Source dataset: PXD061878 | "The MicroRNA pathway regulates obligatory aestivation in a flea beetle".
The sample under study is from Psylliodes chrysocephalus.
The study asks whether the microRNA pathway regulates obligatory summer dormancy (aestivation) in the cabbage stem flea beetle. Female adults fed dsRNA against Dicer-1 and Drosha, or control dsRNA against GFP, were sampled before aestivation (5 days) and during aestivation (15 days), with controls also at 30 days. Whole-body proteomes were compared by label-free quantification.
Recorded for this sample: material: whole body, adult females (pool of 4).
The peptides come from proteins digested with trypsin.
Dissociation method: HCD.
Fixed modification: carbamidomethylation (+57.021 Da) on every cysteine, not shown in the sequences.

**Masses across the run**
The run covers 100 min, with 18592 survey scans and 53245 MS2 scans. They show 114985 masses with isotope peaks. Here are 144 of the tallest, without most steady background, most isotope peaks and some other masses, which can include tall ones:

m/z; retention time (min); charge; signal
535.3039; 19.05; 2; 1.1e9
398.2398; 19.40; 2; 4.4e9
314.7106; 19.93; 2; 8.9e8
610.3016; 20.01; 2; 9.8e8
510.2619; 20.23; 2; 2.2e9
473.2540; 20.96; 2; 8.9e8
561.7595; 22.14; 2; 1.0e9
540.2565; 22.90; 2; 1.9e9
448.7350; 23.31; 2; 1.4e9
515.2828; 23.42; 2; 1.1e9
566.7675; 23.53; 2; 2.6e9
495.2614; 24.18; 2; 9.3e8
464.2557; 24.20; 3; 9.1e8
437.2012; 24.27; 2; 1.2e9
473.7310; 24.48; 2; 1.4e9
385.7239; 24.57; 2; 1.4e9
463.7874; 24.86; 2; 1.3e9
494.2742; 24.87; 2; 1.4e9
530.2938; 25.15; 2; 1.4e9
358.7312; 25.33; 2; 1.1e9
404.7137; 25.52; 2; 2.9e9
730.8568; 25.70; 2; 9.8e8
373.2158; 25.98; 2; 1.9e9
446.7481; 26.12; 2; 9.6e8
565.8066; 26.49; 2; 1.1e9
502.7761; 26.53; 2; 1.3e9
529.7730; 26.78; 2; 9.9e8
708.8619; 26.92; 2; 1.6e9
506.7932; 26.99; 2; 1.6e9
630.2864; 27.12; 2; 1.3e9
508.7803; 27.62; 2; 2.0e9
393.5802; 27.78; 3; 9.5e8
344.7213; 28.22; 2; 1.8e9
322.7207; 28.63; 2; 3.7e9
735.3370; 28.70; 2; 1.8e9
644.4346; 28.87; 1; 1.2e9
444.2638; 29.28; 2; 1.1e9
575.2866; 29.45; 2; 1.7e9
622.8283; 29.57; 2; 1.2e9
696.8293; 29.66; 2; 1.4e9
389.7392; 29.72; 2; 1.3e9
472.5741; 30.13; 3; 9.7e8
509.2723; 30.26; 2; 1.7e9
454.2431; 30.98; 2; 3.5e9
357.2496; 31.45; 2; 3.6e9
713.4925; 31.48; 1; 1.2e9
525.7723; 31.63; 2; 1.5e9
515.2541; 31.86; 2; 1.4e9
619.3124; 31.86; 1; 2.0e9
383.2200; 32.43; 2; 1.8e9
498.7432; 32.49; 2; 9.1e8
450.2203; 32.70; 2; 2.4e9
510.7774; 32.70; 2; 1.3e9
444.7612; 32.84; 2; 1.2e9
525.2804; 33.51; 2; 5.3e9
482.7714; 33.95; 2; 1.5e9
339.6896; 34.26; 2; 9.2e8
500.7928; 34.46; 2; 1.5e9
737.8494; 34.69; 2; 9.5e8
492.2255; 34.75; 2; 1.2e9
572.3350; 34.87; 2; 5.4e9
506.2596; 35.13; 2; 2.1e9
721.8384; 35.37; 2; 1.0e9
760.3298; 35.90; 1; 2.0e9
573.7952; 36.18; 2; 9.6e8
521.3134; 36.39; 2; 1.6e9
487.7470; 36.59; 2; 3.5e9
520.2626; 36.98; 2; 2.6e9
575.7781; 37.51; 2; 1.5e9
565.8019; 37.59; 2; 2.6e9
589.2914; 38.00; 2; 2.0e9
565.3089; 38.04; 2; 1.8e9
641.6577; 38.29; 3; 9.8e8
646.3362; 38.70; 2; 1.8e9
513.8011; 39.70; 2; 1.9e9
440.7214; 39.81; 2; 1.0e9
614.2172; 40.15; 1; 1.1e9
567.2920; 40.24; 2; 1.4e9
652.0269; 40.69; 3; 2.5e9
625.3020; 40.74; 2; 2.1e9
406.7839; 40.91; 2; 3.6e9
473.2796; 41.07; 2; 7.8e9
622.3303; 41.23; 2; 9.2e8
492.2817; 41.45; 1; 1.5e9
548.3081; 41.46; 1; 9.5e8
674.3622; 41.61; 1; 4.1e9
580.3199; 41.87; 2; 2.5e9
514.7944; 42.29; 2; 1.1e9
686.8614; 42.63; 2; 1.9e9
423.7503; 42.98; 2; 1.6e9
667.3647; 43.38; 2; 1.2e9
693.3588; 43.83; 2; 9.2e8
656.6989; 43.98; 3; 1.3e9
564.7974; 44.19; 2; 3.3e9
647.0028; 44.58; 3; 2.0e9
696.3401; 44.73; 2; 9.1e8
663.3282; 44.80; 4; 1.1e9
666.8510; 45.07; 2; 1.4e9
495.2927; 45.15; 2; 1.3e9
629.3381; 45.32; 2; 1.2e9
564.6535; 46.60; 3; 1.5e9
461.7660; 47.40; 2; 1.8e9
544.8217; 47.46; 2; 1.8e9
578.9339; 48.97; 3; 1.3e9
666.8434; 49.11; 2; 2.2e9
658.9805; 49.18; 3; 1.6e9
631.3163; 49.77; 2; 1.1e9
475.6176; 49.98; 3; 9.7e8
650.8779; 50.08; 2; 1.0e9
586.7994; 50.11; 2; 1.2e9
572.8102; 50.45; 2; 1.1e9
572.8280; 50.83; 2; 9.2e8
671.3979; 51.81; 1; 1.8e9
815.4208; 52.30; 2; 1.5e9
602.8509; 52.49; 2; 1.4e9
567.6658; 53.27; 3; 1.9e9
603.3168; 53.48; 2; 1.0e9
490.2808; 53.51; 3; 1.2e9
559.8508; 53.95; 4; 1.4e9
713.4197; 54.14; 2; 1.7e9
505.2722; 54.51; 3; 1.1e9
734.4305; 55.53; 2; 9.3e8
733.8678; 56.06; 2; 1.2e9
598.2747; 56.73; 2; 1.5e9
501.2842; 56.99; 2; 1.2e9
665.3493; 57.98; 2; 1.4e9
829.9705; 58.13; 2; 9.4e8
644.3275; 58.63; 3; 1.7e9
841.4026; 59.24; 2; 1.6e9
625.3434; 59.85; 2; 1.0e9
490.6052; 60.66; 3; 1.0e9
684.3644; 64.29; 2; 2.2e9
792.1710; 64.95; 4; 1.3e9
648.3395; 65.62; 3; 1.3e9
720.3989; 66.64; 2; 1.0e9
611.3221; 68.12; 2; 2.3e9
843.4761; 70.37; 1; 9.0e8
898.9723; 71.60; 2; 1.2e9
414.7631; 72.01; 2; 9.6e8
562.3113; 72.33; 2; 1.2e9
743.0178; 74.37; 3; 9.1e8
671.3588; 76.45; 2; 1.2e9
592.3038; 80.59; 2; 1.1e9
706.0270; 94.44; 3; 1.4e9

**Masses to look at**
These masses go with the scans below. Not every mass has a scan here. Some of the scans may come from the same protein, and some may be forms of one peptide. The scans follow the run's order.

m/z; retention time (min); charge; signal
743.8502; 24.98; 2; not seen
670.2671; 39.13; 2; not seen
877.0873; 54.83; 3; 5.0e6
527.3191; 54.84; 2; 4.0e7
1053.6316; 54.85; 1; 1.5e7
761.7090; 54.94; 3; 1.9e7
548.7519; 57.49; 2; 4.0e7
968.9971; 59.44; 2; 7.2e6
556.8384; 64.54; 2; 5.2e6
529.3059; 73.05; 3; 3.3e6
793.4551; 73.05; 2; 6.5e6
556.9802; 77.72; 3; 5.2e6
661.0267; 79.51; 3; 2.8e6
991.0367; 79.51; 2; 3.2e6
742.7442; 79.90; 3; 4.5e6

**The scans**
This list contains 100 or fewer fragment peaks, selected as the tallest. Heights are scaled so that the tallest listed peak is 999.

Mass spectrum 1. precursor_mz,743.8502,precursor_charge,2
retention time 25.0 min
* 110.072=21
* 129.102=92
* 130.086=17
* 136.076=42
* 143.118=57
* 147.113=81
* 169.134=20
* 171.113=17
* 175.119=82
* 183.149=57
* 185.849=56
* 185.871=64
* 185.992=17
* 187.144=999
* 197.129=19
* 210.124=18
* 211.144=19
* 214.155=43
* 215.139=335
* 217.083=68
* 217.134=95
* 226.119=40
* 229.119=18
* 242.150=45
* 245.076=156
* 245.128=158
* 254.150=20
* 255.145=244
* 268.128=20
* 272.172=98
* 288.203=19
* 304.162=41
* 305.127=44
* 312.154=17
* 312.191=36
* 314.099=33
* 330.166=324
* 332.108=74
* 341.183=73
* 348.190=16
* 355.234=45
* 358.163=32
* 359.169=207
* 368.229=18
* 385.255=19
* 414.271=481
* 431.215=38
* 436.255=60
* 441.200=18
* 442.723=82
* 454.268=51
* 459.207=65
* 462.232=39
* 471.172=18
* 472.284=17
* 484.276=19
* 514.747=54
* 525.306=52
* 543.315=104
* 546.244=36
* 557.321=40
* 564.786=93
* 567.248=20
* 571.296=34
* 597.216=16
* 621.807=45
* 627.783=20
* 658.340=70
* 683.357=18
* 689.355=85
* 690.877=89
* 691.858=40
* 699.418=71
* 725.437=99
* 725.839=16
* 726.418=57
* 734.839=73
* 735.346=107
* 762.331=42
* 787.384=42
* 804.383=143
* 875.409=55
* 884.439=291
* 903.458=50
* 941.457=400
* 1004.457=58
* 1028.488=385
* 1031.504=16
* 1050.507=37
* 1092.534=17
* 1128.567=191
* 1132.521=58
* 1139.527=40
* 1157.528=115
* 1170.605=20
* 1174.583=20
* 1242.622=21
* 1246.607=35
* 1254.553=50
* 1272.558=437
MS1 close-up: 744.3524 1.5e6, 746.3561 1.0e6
Best candidate: TLDESGPEDEPGIK
Confidence: 0.99
Labelled peaks: y1 147.113 | y4 414.271 | y5 543.315 | y6 658.340 | y7 787.384 | y8 884.439 | y8++ 442.723 | y9 941.457 | y10 1028.488 | y10++ 514.747 | y11 1157.528 | y12 1272.558 | b2 215.139 | b3 330.166 | b4 459.207 | b5 546.244 | y1-H2O 129.102 | y1-NH3 130.086 | y5-H2O 525.306 | y9-H2O++ 462.232 | y11-H2O 1139.527 | y12-H2O 1254.553 | y12-H2O++ 627.783 | b2-H2O 197.129 | b3-H2O 312.154 | b4-H2O 441.200 | a2 187.144 | a4 431.215 | parent-H2O++ 734.839 | internal GI-CO 143.118 | internal GI 171.113 | internal ES 217.083 | internal LD 229.119 | internal DE 245.076 | internal DES-H2O 314.099 | internal DES 332.108 | internal LDE 358.163 | internal PEDE 471.172 | parent-H2O++ isotope 735.346

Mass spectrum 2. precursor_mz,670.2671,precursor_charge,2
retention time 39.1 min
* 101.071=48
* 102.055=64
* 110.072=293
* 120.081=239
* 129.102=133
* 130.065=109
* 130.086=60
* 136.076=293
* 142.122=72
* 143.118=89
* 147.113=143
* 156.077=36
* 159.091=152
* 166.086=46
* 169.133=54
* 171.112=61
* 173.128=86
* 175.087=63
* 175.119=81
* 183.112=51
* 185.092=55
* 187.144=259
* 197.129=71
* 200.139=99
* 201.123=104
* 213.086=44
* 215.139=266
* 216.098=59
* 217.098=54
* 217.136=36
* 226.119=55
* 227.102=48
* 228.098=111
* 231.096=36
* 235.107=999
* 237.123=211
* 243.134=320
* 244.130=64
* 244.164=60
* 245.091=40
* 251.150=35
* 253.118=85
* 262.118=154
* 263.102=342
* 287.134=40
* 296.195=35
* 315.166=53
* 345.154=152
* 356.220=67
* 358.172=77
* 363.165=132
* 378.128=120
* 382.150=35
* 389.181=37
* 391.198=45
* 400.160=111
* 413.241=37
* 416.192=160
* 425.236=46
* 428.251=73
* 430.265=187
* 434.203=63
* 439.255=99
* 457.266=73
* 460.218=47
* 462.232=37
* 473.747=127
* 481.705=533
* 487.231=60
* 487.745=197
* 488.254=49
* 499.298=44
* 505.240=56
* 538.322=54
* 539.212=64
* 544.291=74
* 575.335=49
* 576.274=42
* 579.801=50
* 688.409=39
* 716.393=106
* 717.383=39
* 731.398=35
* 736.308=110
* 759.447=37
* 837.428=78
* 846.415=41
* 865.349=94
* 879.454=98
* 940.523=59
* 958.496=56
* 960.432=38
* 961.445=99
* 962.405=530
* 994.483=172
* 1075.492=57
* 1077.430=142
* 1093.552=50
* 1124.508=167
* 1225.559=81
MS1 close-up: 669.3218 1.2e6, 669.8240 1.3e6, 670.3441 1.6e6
Best candidate: DFDPECNWEK
Confidence: 0.99
Labelled peaks: y1 147.113 | y3 462.232 | y4 576.274 | y5 736.308 | y6 865.349 | y7 962.405 | y7++ 481.705 | y8 1077.430 | b2 263.102 | b3 378.128 | y1-H2O 129.102 | y1-NH3 130.086 | b2-H2O 245.091 | a2 235.107 | E immonium 102.055 | F immonium 120.081 | W immonium 159.091

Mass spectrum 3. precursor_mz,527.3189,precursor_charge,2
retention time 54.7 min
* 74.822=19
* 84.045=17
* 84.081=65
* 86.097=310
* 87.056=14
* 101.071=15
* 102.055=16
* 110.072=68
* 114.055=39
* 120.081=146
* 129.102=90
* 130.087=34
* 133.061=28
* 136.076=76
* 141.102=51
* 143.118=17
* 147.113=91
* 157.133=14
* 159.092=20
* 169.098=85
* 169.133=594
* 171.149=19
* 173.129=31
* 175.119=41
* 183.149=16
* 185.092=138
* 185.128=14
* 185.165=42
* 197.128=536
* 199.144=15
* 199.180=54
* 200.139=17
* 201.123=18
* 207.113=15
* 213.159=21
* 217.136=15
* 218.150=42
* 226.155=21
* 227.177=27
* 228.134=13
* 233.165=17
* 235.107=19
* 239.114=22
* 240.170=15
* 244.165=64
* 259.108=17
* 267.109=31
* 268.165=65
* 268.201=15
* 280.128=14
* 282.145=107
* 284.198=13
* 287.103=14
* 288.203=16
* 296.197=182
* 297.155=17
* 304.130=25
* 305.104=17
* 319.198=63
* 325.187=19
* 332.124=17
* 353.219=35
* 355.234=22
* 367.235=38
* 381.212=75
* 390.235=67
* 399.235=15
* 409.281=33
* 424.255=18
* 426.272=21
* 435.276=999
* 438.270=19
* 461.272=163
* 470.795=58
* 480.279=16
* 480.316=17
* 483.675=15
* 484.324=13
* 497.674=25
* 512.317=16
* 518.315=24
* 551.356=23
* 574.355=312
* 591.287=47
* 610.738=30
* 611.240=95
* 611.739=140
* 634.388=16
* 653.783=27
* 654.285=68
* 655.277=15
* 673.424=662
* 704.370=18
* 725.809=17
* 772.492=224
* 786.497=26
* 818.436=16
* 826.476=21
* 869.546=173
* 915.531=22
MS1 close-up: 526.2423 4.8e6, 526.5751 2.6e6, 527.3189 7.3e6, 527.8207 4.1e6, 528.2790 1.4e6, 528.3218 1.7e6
Best candidate: [+42.0106]-AAPVVIAATAK
Confidence: 0.99
Labelled peaks: y1 147.113 | y2 218.150 | y3 319.198 | y4 390.235 | y5 461.272 | y6 574.355 | y7 673.424 | y8 772.492 | y9 869.546 | y9++ 435.276 | y10++ 470.795 | b1 114.055 | b2 185.092 | b3 282.145 | b4 381.212 | b5 480.279 | y1-H2O 129.102 | y1-NH3 130.087 | y2-H2O 200.139 | y2-NH3 201.123 | y9-H2O++ 426.272 | a4 353.219 | parent-H2O++ 518.315 | internal AP-CO 141.102 | internal IA-CO 157.133 | internal AP 169.098 | internal PV-CO 169.133 | internal VV-CO 171.149 | internal IA 185.128 | internal VI-CO 185.165 | internal PV 197.128 | internal VV 199.144 | internal VI 213.159 | internal APV 268.165 | internal VIA 284.198 | internal PVV 296.197 | internal VIAA 355.234 | internal APVV 367.235 | internal PVVI 409.281 | internal PVVIA 480.316 | internal PVVIAA 551.356 | K-NH3 immonium 84.081 | L/I immonium 86.097

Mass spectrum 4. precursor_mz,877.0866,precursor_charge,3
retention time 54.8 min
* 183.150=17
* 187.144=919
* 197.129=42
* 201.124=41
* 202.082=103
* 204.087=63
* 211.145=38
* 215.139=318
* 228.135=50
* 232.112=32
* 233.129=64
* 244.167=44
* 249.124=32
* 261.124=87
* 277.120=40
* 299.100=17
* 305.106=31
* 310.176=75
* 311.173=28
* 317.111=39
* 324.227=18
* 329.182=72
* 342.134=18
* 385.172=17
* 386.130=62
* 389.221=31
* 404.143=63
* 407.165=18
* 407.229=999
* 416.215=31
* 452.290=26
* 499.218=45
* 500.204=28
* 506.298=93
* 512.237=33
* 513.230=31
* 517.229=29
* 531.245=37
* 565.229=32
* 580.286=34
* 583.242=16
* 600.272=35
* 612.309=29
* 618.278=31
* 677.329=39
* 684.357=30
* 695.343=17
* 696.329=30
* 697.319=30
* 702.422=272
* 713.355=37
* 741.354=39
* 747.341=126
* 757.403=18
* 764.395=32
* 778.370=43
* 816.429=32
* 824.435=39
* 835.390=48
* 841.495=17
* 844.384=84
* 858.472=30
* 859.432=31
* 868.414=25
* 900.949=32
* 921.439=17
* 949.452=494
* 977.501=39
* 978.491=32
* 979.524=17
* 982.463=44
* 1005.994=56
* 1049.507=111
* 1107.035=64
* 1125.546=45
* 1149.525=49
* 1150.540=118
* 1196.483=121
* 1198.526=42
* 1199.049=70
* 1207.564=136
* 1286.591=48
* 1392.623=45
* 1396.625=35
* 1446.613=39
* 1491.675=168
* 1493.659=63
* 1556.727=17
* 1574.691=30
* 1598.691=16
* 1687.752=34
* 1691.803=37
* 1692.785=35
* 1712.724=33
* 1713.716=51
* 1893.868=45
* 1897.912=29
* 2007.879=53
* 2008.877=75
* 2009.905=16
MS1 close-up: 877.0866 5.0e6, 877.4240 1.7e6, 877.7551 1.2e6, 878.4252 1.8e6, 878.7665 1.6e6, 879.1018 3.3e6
Best candidate: TLNSDSLPILQCHGDCDPVVPYK with an M+1 precursor
Confidence: 0.99
Labelled peaks: y2 310.176 | y3 407.229 | y4 506.298 | y6 702.422 | y10 1149.525 | y11 1286.591 | y12 1446.613 | y13 1574.691 | y14 1687.752 | y14++ 844.384 | y16 1897.912 | y16++ 949.452 | y17++ 1005.994 | y18++ 1049.507 | y19++ 1107.035 | y20++ 1150.540 | y21++ 1207.564 | b2 215.139 | b3 329.182 | b4 416.215 | b5 531.245 | b6 618.278 | y3-H2O 389.221 | y21-NH3++ 1199.049 | b2-H2O 197.129 | b3-H2O 311.173 | b5-H2O 513.230 | b7-H2O 713.355 | a2 187.144 | internal LP-CO 183.150 | internal SL 201.124 | internal NS 202.082 | internal LP 211.145 | internal LN 228.135 | internal PY-CO 233.129 | internal PY 261.124 | internal NSD-H2O 299.100 | internal NSD 317.111 | internal LPI 324.227 | internal NSDS 404.143 | internal PILQ 452.290

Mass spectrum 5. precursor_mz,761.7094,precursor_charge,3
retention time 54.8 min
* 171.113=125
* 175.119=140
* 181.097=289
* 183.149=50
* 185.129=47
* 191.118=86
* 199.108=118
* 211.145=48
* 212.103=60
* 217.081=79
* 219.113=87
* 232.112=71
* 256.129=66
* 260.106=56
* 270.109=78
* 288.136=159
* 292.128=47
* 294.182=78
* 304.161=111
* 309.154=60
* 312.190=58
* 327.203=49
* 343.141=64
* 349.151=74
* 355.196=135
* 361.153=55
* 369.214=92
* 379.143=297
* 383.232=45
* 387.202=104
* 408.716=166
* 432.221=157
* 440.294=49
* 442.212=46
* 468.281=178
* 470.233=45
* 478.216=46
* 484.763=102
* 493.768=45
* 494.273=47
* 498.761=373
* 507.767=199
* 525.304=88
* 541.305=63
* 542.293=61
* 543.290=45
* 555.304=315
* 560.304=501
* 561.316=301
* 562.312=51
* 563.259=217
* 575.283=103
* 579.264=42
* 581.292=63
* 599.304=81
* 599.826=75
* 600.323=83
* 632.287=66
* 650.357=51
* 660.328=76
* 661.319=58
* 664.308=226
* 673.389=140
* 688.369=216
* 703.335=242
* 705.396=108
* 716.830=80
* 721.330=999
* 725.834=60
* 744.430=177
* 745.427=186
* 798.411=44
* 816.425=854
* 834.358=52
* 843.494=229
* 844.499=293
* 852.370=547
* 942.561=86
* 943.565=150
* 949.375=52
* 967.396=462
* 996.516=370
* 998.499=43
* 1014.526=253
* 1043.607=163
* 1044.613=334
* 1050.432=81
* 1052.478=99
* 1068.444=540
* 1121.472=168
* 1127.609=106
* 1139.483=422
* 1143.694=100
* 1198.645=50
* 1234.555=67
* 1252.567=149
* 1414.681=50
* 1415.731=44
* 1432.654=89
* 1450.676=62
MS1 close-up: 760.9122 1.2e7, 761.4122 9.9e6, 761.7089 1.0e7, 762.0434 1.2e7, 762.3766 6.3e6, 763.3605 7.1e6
Best candidate: unassigned
Seems to contain ions of: AFCVTVVALPTQSK, 2+, precursor 760.91. Ions: b2 219.113 | b3 379.143 | y5 560.304 | y6 673.389 | y7 744.430 | y8 843.494 | y9 942.561 | y10 1043.607

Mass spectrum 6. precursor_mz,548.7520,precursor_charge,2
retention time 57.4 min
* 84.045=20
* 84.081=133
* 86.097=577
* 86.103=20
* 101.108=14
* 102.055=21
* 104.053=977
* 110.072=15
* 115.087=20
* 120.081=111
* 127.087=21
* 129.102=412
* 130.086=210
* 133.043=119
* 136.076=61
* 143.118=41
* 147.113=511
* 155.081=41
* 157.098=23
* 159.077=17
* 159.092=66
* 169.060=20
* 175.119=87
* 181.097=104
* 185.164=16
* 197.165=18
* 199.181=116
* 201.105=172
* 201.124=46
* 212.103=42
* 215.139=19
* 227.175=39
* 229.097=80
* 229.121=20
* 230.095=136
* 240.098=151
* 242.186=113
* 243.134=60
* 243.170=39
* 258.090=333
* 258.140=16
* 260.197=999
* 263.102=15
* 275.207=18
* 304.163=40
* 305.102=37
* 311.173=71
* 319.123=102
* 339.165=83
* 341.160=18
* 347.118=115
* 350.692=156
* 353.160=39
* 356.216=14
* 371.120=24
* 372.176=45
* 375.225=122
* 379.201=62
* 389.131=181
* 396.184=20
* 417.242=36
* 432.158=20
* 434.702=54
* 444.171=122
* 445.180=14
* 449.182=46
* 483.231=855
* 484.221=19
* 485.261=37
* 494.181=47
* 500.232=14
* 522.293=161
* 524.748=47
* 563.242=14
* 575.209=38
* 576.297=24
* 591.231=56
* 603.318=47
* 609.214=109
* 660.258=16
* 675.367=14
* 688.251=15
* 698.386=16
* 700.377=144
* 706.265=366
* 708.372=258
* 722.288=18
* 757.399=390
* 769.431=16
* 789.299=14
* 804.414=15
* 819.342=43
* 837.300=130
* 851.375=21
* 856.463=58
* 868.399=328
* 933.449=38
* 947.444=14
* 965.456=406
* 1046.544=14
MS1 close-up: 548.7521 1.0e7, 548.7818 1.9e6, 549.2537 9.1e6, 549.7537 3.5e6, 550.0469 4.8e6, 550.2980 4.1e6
Best candidate: MPCWFDLK
Confidence: 0.99
Labelled peaks: y1 147.113 | y2 260.197 | y3 375.225 | y4 522.293 | y5 708.372 | y6 868.399 | y6++ 434.702 | y7 965.456 | y7++ 483.231 | b3 389.131 | b4 575.209 | b6 837.300 | y1-H2O 129.102 | y1-NH3 130.086 | y2-H2O 242.186 | y2-NH3 243.170 | y6-NH3 851.375 | y7-H2O 947.444 | b3-H2O 371.120 | a2 201.105 | internal PC-CO 230.095 | internal PC 258.090 | internal FD 263.102 | internal CW-CO 319.123 | internal CW 347.118 | internal PCW 444.171 | internal WFD 449.182 | internal CWFD 609.214 | internal PCWFD 706.265 | K-NH3 immonium 84.081 | L/I immonium 86.097 | K immonium 101.108 | M immonium 104.053 | F immonium 120.081 | C(cam) immonium 133.043 | W immonium 159.092

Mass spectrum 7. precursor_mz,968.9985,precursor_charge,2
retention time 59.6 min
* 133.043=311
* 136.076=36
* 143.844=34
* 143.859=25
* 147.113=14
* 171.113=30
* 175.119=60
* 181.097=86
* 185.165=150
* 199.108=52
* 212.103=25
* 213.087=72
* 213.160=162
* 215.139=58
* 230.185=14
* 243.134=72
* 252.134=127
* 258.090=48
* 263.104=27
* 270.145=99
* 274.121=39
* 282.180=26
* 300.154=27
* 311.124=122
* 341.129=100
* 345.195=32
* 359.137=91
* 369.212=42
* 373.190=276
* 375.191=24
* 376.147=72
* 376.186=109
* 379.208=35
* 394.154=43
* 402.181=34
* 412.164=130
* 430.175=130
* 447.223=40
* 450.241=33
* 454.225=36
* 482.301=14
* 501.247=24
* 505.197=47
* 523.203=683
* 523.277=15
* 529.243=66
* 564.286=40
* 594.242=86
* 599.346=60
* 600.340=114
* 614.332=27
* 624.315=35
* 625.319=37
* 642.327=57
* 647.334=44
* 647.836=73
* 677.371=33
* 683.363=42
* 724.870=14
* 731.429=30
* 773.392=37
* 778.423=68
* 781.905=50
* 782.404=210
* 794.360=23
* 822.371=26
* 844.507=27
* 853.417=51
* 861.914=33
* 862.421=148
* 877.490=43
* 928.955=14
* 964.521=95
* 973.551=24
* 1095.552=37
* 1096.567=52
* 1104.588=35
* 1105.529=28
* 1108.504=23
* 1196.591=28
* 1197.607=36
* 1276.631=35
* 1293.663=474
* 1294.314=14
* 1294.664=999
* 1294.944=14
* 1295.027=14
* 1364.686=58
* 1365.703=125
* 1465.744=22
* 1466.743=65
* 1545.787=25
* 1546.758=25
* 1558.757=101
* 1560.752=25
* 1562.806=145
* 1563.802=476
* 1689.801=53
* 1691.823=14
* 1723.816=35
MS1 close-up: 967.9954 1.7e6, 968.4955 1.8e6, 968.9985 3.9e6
Best candidate: VICPTAPTMSVTLNAGFR with an M+2 precursor
Confidence: 0.99
Labelled peaks: y1 175.119 | y3 379.208 | y4 450.241 | y5 564.286 | y6 677.371 | y7 778.423 | y8 877.490 | y9 964.521 | y10 1095.552 | y11 1196.591 | y12 1293.663 | y12++ 647.334 | y13 1364.686 | y14 1465.744 | y15 1562.806 | y15++ 781.905 | y16++ 861.914 | b2 213.160 | b3 373.190 | b6 642.327 | y12-NH3 1276.631 | y14-NH3++ 724.870 | y15-NH3 1545.787 | y15-NH3++ 773.392 | y16-NH3++ 853.417 | b6-H2O 624.315 | a2 185.165 | a3 345.195 | a6 614.332 | internal PTA-H2O 252.134 | internal PTA 270.145 | internal CPT-H2O 341.129 | internal CPT 359.137 | internal CPTA 430.175 | C(cam) immonium 133.043 | b6-H2O isotope 625.319 | y12++ isotope 647.836 | y15++ isotope 782.404 | y16++ isotope 862.421 | y12 isotope 1294.664 | y14 isotope 1466.743 | y15 isotope 1563.802

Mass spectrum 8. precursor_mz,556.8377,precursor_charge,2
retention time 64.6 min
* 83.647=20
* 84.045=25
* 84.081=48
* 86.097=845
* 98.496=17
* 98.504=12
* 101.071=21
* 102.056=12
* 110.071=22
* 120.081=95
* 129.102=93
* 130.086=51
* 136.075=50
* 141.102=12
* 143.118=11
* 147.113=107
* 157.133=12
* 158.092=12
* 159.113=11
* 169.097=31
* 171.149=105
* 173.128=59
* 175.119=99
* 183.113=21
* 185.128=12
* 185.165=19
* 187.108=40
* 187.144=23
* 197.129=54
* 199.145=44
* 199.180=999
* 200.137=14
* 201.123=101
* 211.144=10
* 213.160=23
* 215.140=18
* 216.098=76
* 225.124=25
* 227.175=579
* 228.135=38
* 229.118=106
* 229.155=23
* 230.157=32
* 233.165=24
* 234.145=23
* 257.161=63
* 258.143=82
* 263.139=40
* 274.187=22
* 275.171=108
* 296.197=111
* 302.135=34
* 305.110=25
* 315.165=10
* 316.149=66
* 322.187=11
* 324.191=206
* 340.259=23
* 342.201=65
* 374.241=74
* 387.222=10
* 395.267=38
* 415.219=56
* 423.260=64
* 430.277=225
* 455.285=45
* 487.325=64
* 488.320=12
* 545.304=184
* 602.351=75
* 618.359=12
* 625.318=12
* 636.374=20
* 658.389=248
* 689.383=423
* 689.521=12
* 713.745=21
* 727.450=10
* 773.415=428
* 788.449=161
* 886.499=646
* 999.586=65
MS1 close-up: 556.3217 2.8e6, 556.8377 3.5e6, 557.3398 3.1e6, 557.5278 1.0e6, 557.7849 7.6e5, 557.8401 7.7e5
Best candidate: LLLDLDGVVR
Confidence: 0.99
Labelled peaks: y1 175.119 | y2 274.187 | y4 430.277 | y5 545.304 | y6 658.389 | y7 773.415 | y8 886.499 | y9 999.586 | b2 227.175 | b3 340.259 | b4 455.285 | y1-NH3 158.092 | y2-NH3 257.161 | a2 199.180 | internal VV-CO 171.149 | internal VV 199.145 | internal LD-CO 201.123 | internal LD 229.118 | internal LLD 342.201 | L/I immonium 86.097

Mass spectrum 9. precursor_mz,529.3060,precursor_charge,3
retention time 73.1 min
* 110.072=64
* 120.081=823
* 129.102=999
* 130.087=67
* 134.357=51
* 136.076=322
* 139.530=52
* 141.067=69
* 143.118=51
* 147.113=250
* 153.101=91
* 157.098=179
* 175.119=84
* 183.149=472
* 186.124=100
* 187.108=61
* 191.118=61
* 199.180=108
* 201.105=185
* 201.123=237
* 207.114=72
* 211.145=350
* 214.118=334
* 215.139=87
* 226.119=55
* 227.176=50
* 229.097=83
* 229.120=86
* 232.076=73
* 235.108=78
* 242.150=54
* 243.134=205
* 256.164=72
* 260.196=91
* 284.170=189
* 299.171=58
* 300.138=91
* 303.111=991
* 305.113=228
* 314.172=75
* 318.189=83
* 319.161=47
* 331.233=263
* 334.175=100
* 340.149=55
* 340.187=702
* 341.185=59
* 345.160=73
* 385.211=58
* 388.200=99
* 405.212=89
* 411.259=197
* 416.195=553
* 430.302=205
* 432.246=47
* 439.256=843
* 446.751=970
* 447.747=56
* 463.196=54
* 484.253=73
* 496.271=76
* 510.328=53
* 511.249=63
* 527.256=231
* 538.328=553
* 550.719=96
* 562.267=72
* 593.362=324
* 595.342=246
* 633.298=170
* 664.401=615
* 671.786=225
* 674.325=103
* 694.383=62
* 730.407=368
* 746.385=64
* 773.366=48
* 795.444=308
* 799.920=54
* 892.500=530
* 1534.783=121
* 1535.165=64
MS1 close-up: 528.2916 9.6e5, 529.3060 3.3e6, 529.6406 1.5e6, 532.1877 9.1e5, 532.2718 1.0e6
Best candidate: GVPIEVVPMAYVAIK
Confidence: 0.99
Labelled peaks: y1 147.113 | y2 260.196 | y3 331.233 | y4 430.302 | y5 593.362 | y6 664.401 | y7 795.444 | y8 892.500 | y8++ 446.751 | b2 157.098 | b5 496.271 | b6 595.342 | y1-NH3 130.087 | a2 129.102 | internal PMA 300.138 | internal AYV 334.175 | internal PIE 340.187 | internal AYVA 405.212 | internal VPIE 439.256 | internal PMAYV 562.267 | Y immonium 136.076

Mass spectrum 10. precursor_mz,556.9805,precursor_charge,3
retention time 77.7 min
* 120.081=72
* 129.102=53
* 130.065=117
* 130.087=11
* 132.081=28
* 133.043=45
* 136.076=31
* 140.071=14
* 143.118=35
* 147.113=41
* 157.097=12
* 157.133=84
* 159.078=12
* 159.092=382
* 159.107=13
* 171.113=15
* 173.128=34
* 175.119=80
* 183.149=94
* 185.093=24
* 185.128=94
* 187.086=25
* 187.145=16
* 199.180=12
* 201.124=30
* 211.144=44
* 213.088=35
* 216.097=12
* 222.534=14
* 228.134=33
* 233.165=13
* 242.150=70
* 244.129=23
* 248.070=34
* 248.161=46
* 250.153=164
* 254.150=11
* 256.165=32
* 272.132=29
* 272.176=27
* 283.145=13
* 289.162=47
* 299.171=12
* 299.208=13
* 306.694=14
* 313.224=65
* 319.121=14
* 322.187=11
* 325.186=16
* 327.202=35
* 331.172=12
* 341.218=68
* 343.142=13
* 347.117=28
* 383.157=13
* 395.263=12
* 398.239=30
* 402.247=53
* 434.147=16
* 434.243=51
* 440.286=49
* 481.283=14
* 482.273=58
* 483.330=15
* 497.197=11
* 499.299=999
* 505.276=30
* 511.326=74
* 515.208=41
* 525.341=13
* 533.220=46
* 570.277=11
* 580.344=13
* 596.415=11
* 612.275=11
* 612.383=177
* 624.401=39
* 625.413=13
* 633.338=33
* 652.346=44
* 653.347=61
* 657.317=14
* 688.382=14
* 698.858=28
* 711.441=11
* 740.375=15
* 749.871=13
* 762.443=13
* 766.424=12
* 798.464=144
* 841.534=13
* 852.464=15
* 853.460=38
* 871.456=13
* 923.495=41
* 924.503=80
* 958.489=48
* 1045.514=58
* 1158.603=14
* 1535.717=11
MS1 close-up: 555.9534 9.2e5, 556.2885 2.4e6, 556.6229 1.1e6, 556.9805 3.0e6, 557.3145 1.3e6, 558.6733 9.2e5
Best candidate: LAGVVALSCWLPLNR
Confidence: 0.99
Labelled peaks: y1 175.119 | y2 289.162 | y3 402.247 | y4 499.299 | y4++ 250.153 | y5 612.383 | y5++ 306.694 | y6 798.464 | y7 958.489 | y8 1045.514 | y9 1158.603 | b2 185.128 | b3 242.150 | b4 341.218 | b5 440.286 | b6 511.326 | b7 624.401 | b8 711.441 | y2-NH3 272.132 | y4-NH3 482.273 | b9-H2O 853.460 | a2 157.133 | a4 313.224 | a6 483.330 | a7 596.415 | internal GV-CO 129.102 | internal VA-CO 143.118 | internal GV 157.097 | internal VA 171.113 | internal LS-CO 173.128 | internal LP-CO 183.149 | internal LS 201.124 | internal LP 211.144 | internal LN 228.134 | internal SC 248.070 | internal GVV 256.165 | internal CW-CO 319.121 | internal PLN 325.186 | internal AGVV 327.202 | internal CW 347.117 | internal SCW 434.147 | C(cam) immonium 133.043 | W immonium 159.092

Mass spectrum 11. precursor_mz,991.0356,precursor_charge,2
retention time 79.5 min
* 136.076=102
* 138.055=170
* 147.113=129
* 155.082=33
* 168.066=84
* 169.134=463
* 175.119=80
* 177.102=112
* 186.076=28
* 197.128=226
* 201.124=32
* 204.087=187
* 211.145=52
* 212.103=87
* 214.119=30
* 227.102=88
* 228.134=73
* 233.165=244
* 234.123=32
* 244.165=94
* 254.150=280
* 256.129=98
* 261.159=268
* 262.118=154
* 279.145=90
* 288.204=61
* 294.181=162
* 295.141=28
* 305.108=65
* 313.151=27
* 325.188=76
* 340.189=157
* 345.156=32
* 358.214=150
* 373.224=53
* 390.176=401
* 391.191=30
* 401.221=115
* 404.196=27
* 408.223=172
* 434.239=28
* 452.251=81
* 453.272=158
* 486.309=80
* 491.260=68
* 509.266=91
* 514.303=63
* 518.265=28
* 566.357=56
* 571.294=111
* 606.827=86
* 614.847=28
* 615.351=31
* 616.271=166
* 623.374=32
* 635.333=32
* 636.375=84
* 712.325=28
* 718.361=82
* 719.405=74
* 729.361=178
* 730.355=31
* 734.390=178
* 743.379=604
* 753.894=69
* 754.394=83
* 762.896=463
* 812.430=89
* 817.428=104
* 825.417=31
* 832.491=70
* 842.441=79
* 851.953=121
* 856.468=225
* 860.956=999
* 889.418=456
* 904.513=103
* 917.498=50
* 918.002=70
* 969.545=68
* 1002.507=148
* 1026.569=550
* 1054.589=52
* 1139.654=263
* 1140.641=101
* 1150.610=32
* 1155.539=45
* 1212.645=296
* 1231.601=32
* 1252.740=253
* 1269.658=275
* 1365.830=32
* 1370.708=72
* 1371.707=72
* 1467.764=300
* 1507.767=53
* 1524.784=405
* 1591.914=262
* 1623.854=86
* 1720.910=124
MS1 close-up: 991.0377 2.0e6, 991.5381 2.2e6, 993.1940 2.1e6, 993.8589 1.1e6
Best candidate: FLPVGPTGPLLGNFYNFK
Confidence: 0.99
Labelled peaks: y1 147.113 | y2 294.181 | y3 408.223 | y4 571.294 | y5 718.361 | y7 889.418 | y8 1002.507 | y10 1212.645 | y10++ 606.827 | y11 1269.658 | y11++ 635.333 | y12 1370.708 | y13 1467.764 | y13++ 734.390 | y14 1524.784 | y14++ 762.896 | y15 1623.854 | y15++ 812.430 | y16 1720.910 | y16++ 860.956 | y17++ 917.498 | b2 261.159 | b3 358.214 | b5 514.303 | y14-NH3 1507.767 | y14-H2O++ 753.894 | y14-NH3++ 754.394 | y16-H2O++ 851.953 | a2 233.165 | a5 486.309 | internal GP 155.082 | internal PV-CO 169.134 | internal PV 197.128 | internal LP 211.145 | internal NF-CO 234.123 | internal PVG 254.150 | internal GPT 256.129 | internal NF 262.118 | internal GPTG 313.151 | internal PVGPT 452.251 | Y immonium 136.076 | y17++ isotope 918.002 | y12 isotope 1371.707

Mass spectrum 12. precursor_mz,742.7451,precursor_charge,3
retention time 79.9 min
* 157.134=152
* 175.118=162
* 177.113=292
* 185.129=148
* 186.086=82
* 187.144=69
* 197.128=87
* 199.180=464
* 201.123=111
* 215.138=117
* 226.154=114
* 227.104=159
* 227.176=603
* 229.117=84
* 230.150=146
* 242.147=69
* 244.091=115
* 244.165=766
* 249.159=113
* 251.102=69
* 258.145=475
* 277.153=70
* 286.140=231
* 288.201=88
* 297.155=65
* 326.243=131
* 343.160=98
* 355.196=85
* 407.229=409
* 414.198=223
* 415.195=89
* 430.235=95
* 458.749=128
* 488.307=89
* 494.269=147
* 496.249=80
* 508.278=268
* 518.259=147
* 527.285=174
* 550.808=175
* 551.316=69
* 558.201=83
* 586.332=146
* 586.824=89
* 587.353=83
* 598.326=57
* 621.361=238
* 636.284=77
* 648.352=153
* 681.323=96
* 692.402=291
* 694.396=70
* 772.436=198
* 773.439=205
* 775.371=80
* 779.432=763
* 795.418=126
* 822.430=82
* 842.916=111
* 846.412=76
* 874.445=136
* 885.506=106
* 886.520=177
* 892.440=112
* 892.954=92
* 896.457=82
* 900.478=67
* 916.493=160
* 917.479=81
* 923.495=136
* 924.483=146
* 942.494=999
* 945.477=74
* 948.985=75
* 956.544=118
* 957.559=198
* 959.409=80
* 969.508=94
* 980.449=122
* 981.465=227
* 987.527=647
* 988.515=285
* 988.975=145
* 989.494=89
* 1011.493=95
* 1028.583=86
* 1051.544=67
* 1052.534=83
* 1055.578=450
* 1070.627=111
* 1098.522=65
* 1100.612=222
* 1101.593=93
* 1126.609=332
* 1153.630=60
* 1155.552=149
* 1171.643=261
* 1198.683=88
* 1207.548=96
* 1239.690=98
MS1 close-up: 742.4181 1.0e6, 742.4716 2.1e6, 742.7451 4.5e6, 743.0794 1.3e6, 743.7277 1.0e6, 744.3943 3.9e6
Best candidate: ILVGGFSQGGALALYSALTYPK
Confidence: 0.99
Labelled peaks: y2 244.165 | y3 407.229 | y4 508.278 | y5 621.361 | y6 692.402 | y7 779.432 | y8 942.494 | y9 1055.578 | y10 1126.609 | y11 1239.690 | b2 227.176 | b3 326.243 | b6 587.353 | b10 916.493 | b11 987.527 | b12 1100.612 | b13 1171.643 | y2-H2O 226.154 | y8-H2O 924.483 | b11-H2O 969.508 | b13-H2O 1153.630 | a2 199.180 | internal AL-CO 157.134 | internal AL 185.129 | internal QG 186.086 | internal LT-CO 187.144 | internal LT-H2O 197.128 | internal LT 215.138 | internal LY-CO 249.159 | internal YS 251.102 | internal LY 277.153

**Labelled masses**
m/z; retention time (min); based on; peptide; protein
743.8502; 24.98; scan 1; TLDESGPEDEPGIK; palmitoyl-protein hydrolase (A0A9P0DER5)
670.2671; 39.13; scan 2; DFDPECNWEK; ribose-5-phosphate isomerase (A0A9P0CUW0)
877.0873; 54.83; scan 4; TLNSDSLPILQCHGDCDPVVPYK with an M+1 precursor; palmitoyl-protein hydrolase (A0A9P0DER5)
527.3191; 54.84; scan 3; [+42.0106]-AAPVVIAATAK; palmitoyl-protein hydrolase (A0A9P0DER5)
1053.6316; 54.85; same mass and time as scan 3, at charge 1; [+42.0106]-AAPVVIAATAK; palmitoyl-protein hydrolase (A0A9P0DER5)
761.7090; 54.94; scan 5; unassigned; -
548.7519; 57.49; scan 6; MPCWFDLK; palmitoyl-protein hydrolase (A0A9P0DER5)
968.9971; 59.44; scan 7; VICPTAPTMSVTLNAGFR with an M+2 precursor; palmitoyl-protein hydrolase (A0A9P0DER5)
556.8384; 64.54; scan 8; LLLDLDGVVR; Uncharacterized protein (A0A9P0CSV4)
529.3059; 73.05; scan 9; GVPIEVVPMAYVAIK; ribose-5-phosphate isomerase (A0A9P0CUW0)
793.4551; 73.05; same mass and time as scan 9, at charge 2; GVPIEVVPMAYVAIK; ribose-5-phosphate isomerase (A0A9P0CUW0)
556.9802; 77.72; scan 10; LAGVVALSCWLPLNR; palmitoyl-protein hydrolase (A0A9P0DER5)
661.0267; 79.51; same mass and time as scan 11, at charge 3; FLPVGPTGPLLGNFYNFK; Uncharacterized protein (A0A9P0CSV4)
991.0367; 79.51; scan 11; FLPVGPTGPLLGNFYNFK; Uncharacterized protein (A0A9P0CSV4)
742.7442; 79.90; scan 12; ILVGGFSQGGALALYSALTYPK; palmitoyl-protein hydrolase (A0A9P0DER5)

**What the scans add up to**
- Scans 1, 3, 4, 6, 7, 10 and 12: 7 peptides of palmitoyl-protein hydrolase (PSYICH_LOCUS15624, A0A9P0DER5). These scans cover residues 2-12, 44-83, 106-127, 129-143 and 150-172 of its 219 residues.
- Scans 2 and 9: 2 peptides of ribose-5-phosphate isomerase (PSYICH_LOCUS6646, A0A9P0CUW0). These scans cover residues 157-171 and 207-216 of its 266 residues.
- Scans 8 and 11: 2 peptides of Uncharacterized protein (PSYICH_LOCUS7294, A0A9P0CSV4). These scans cover residues 24-33 and 188-205 of its 306 residues.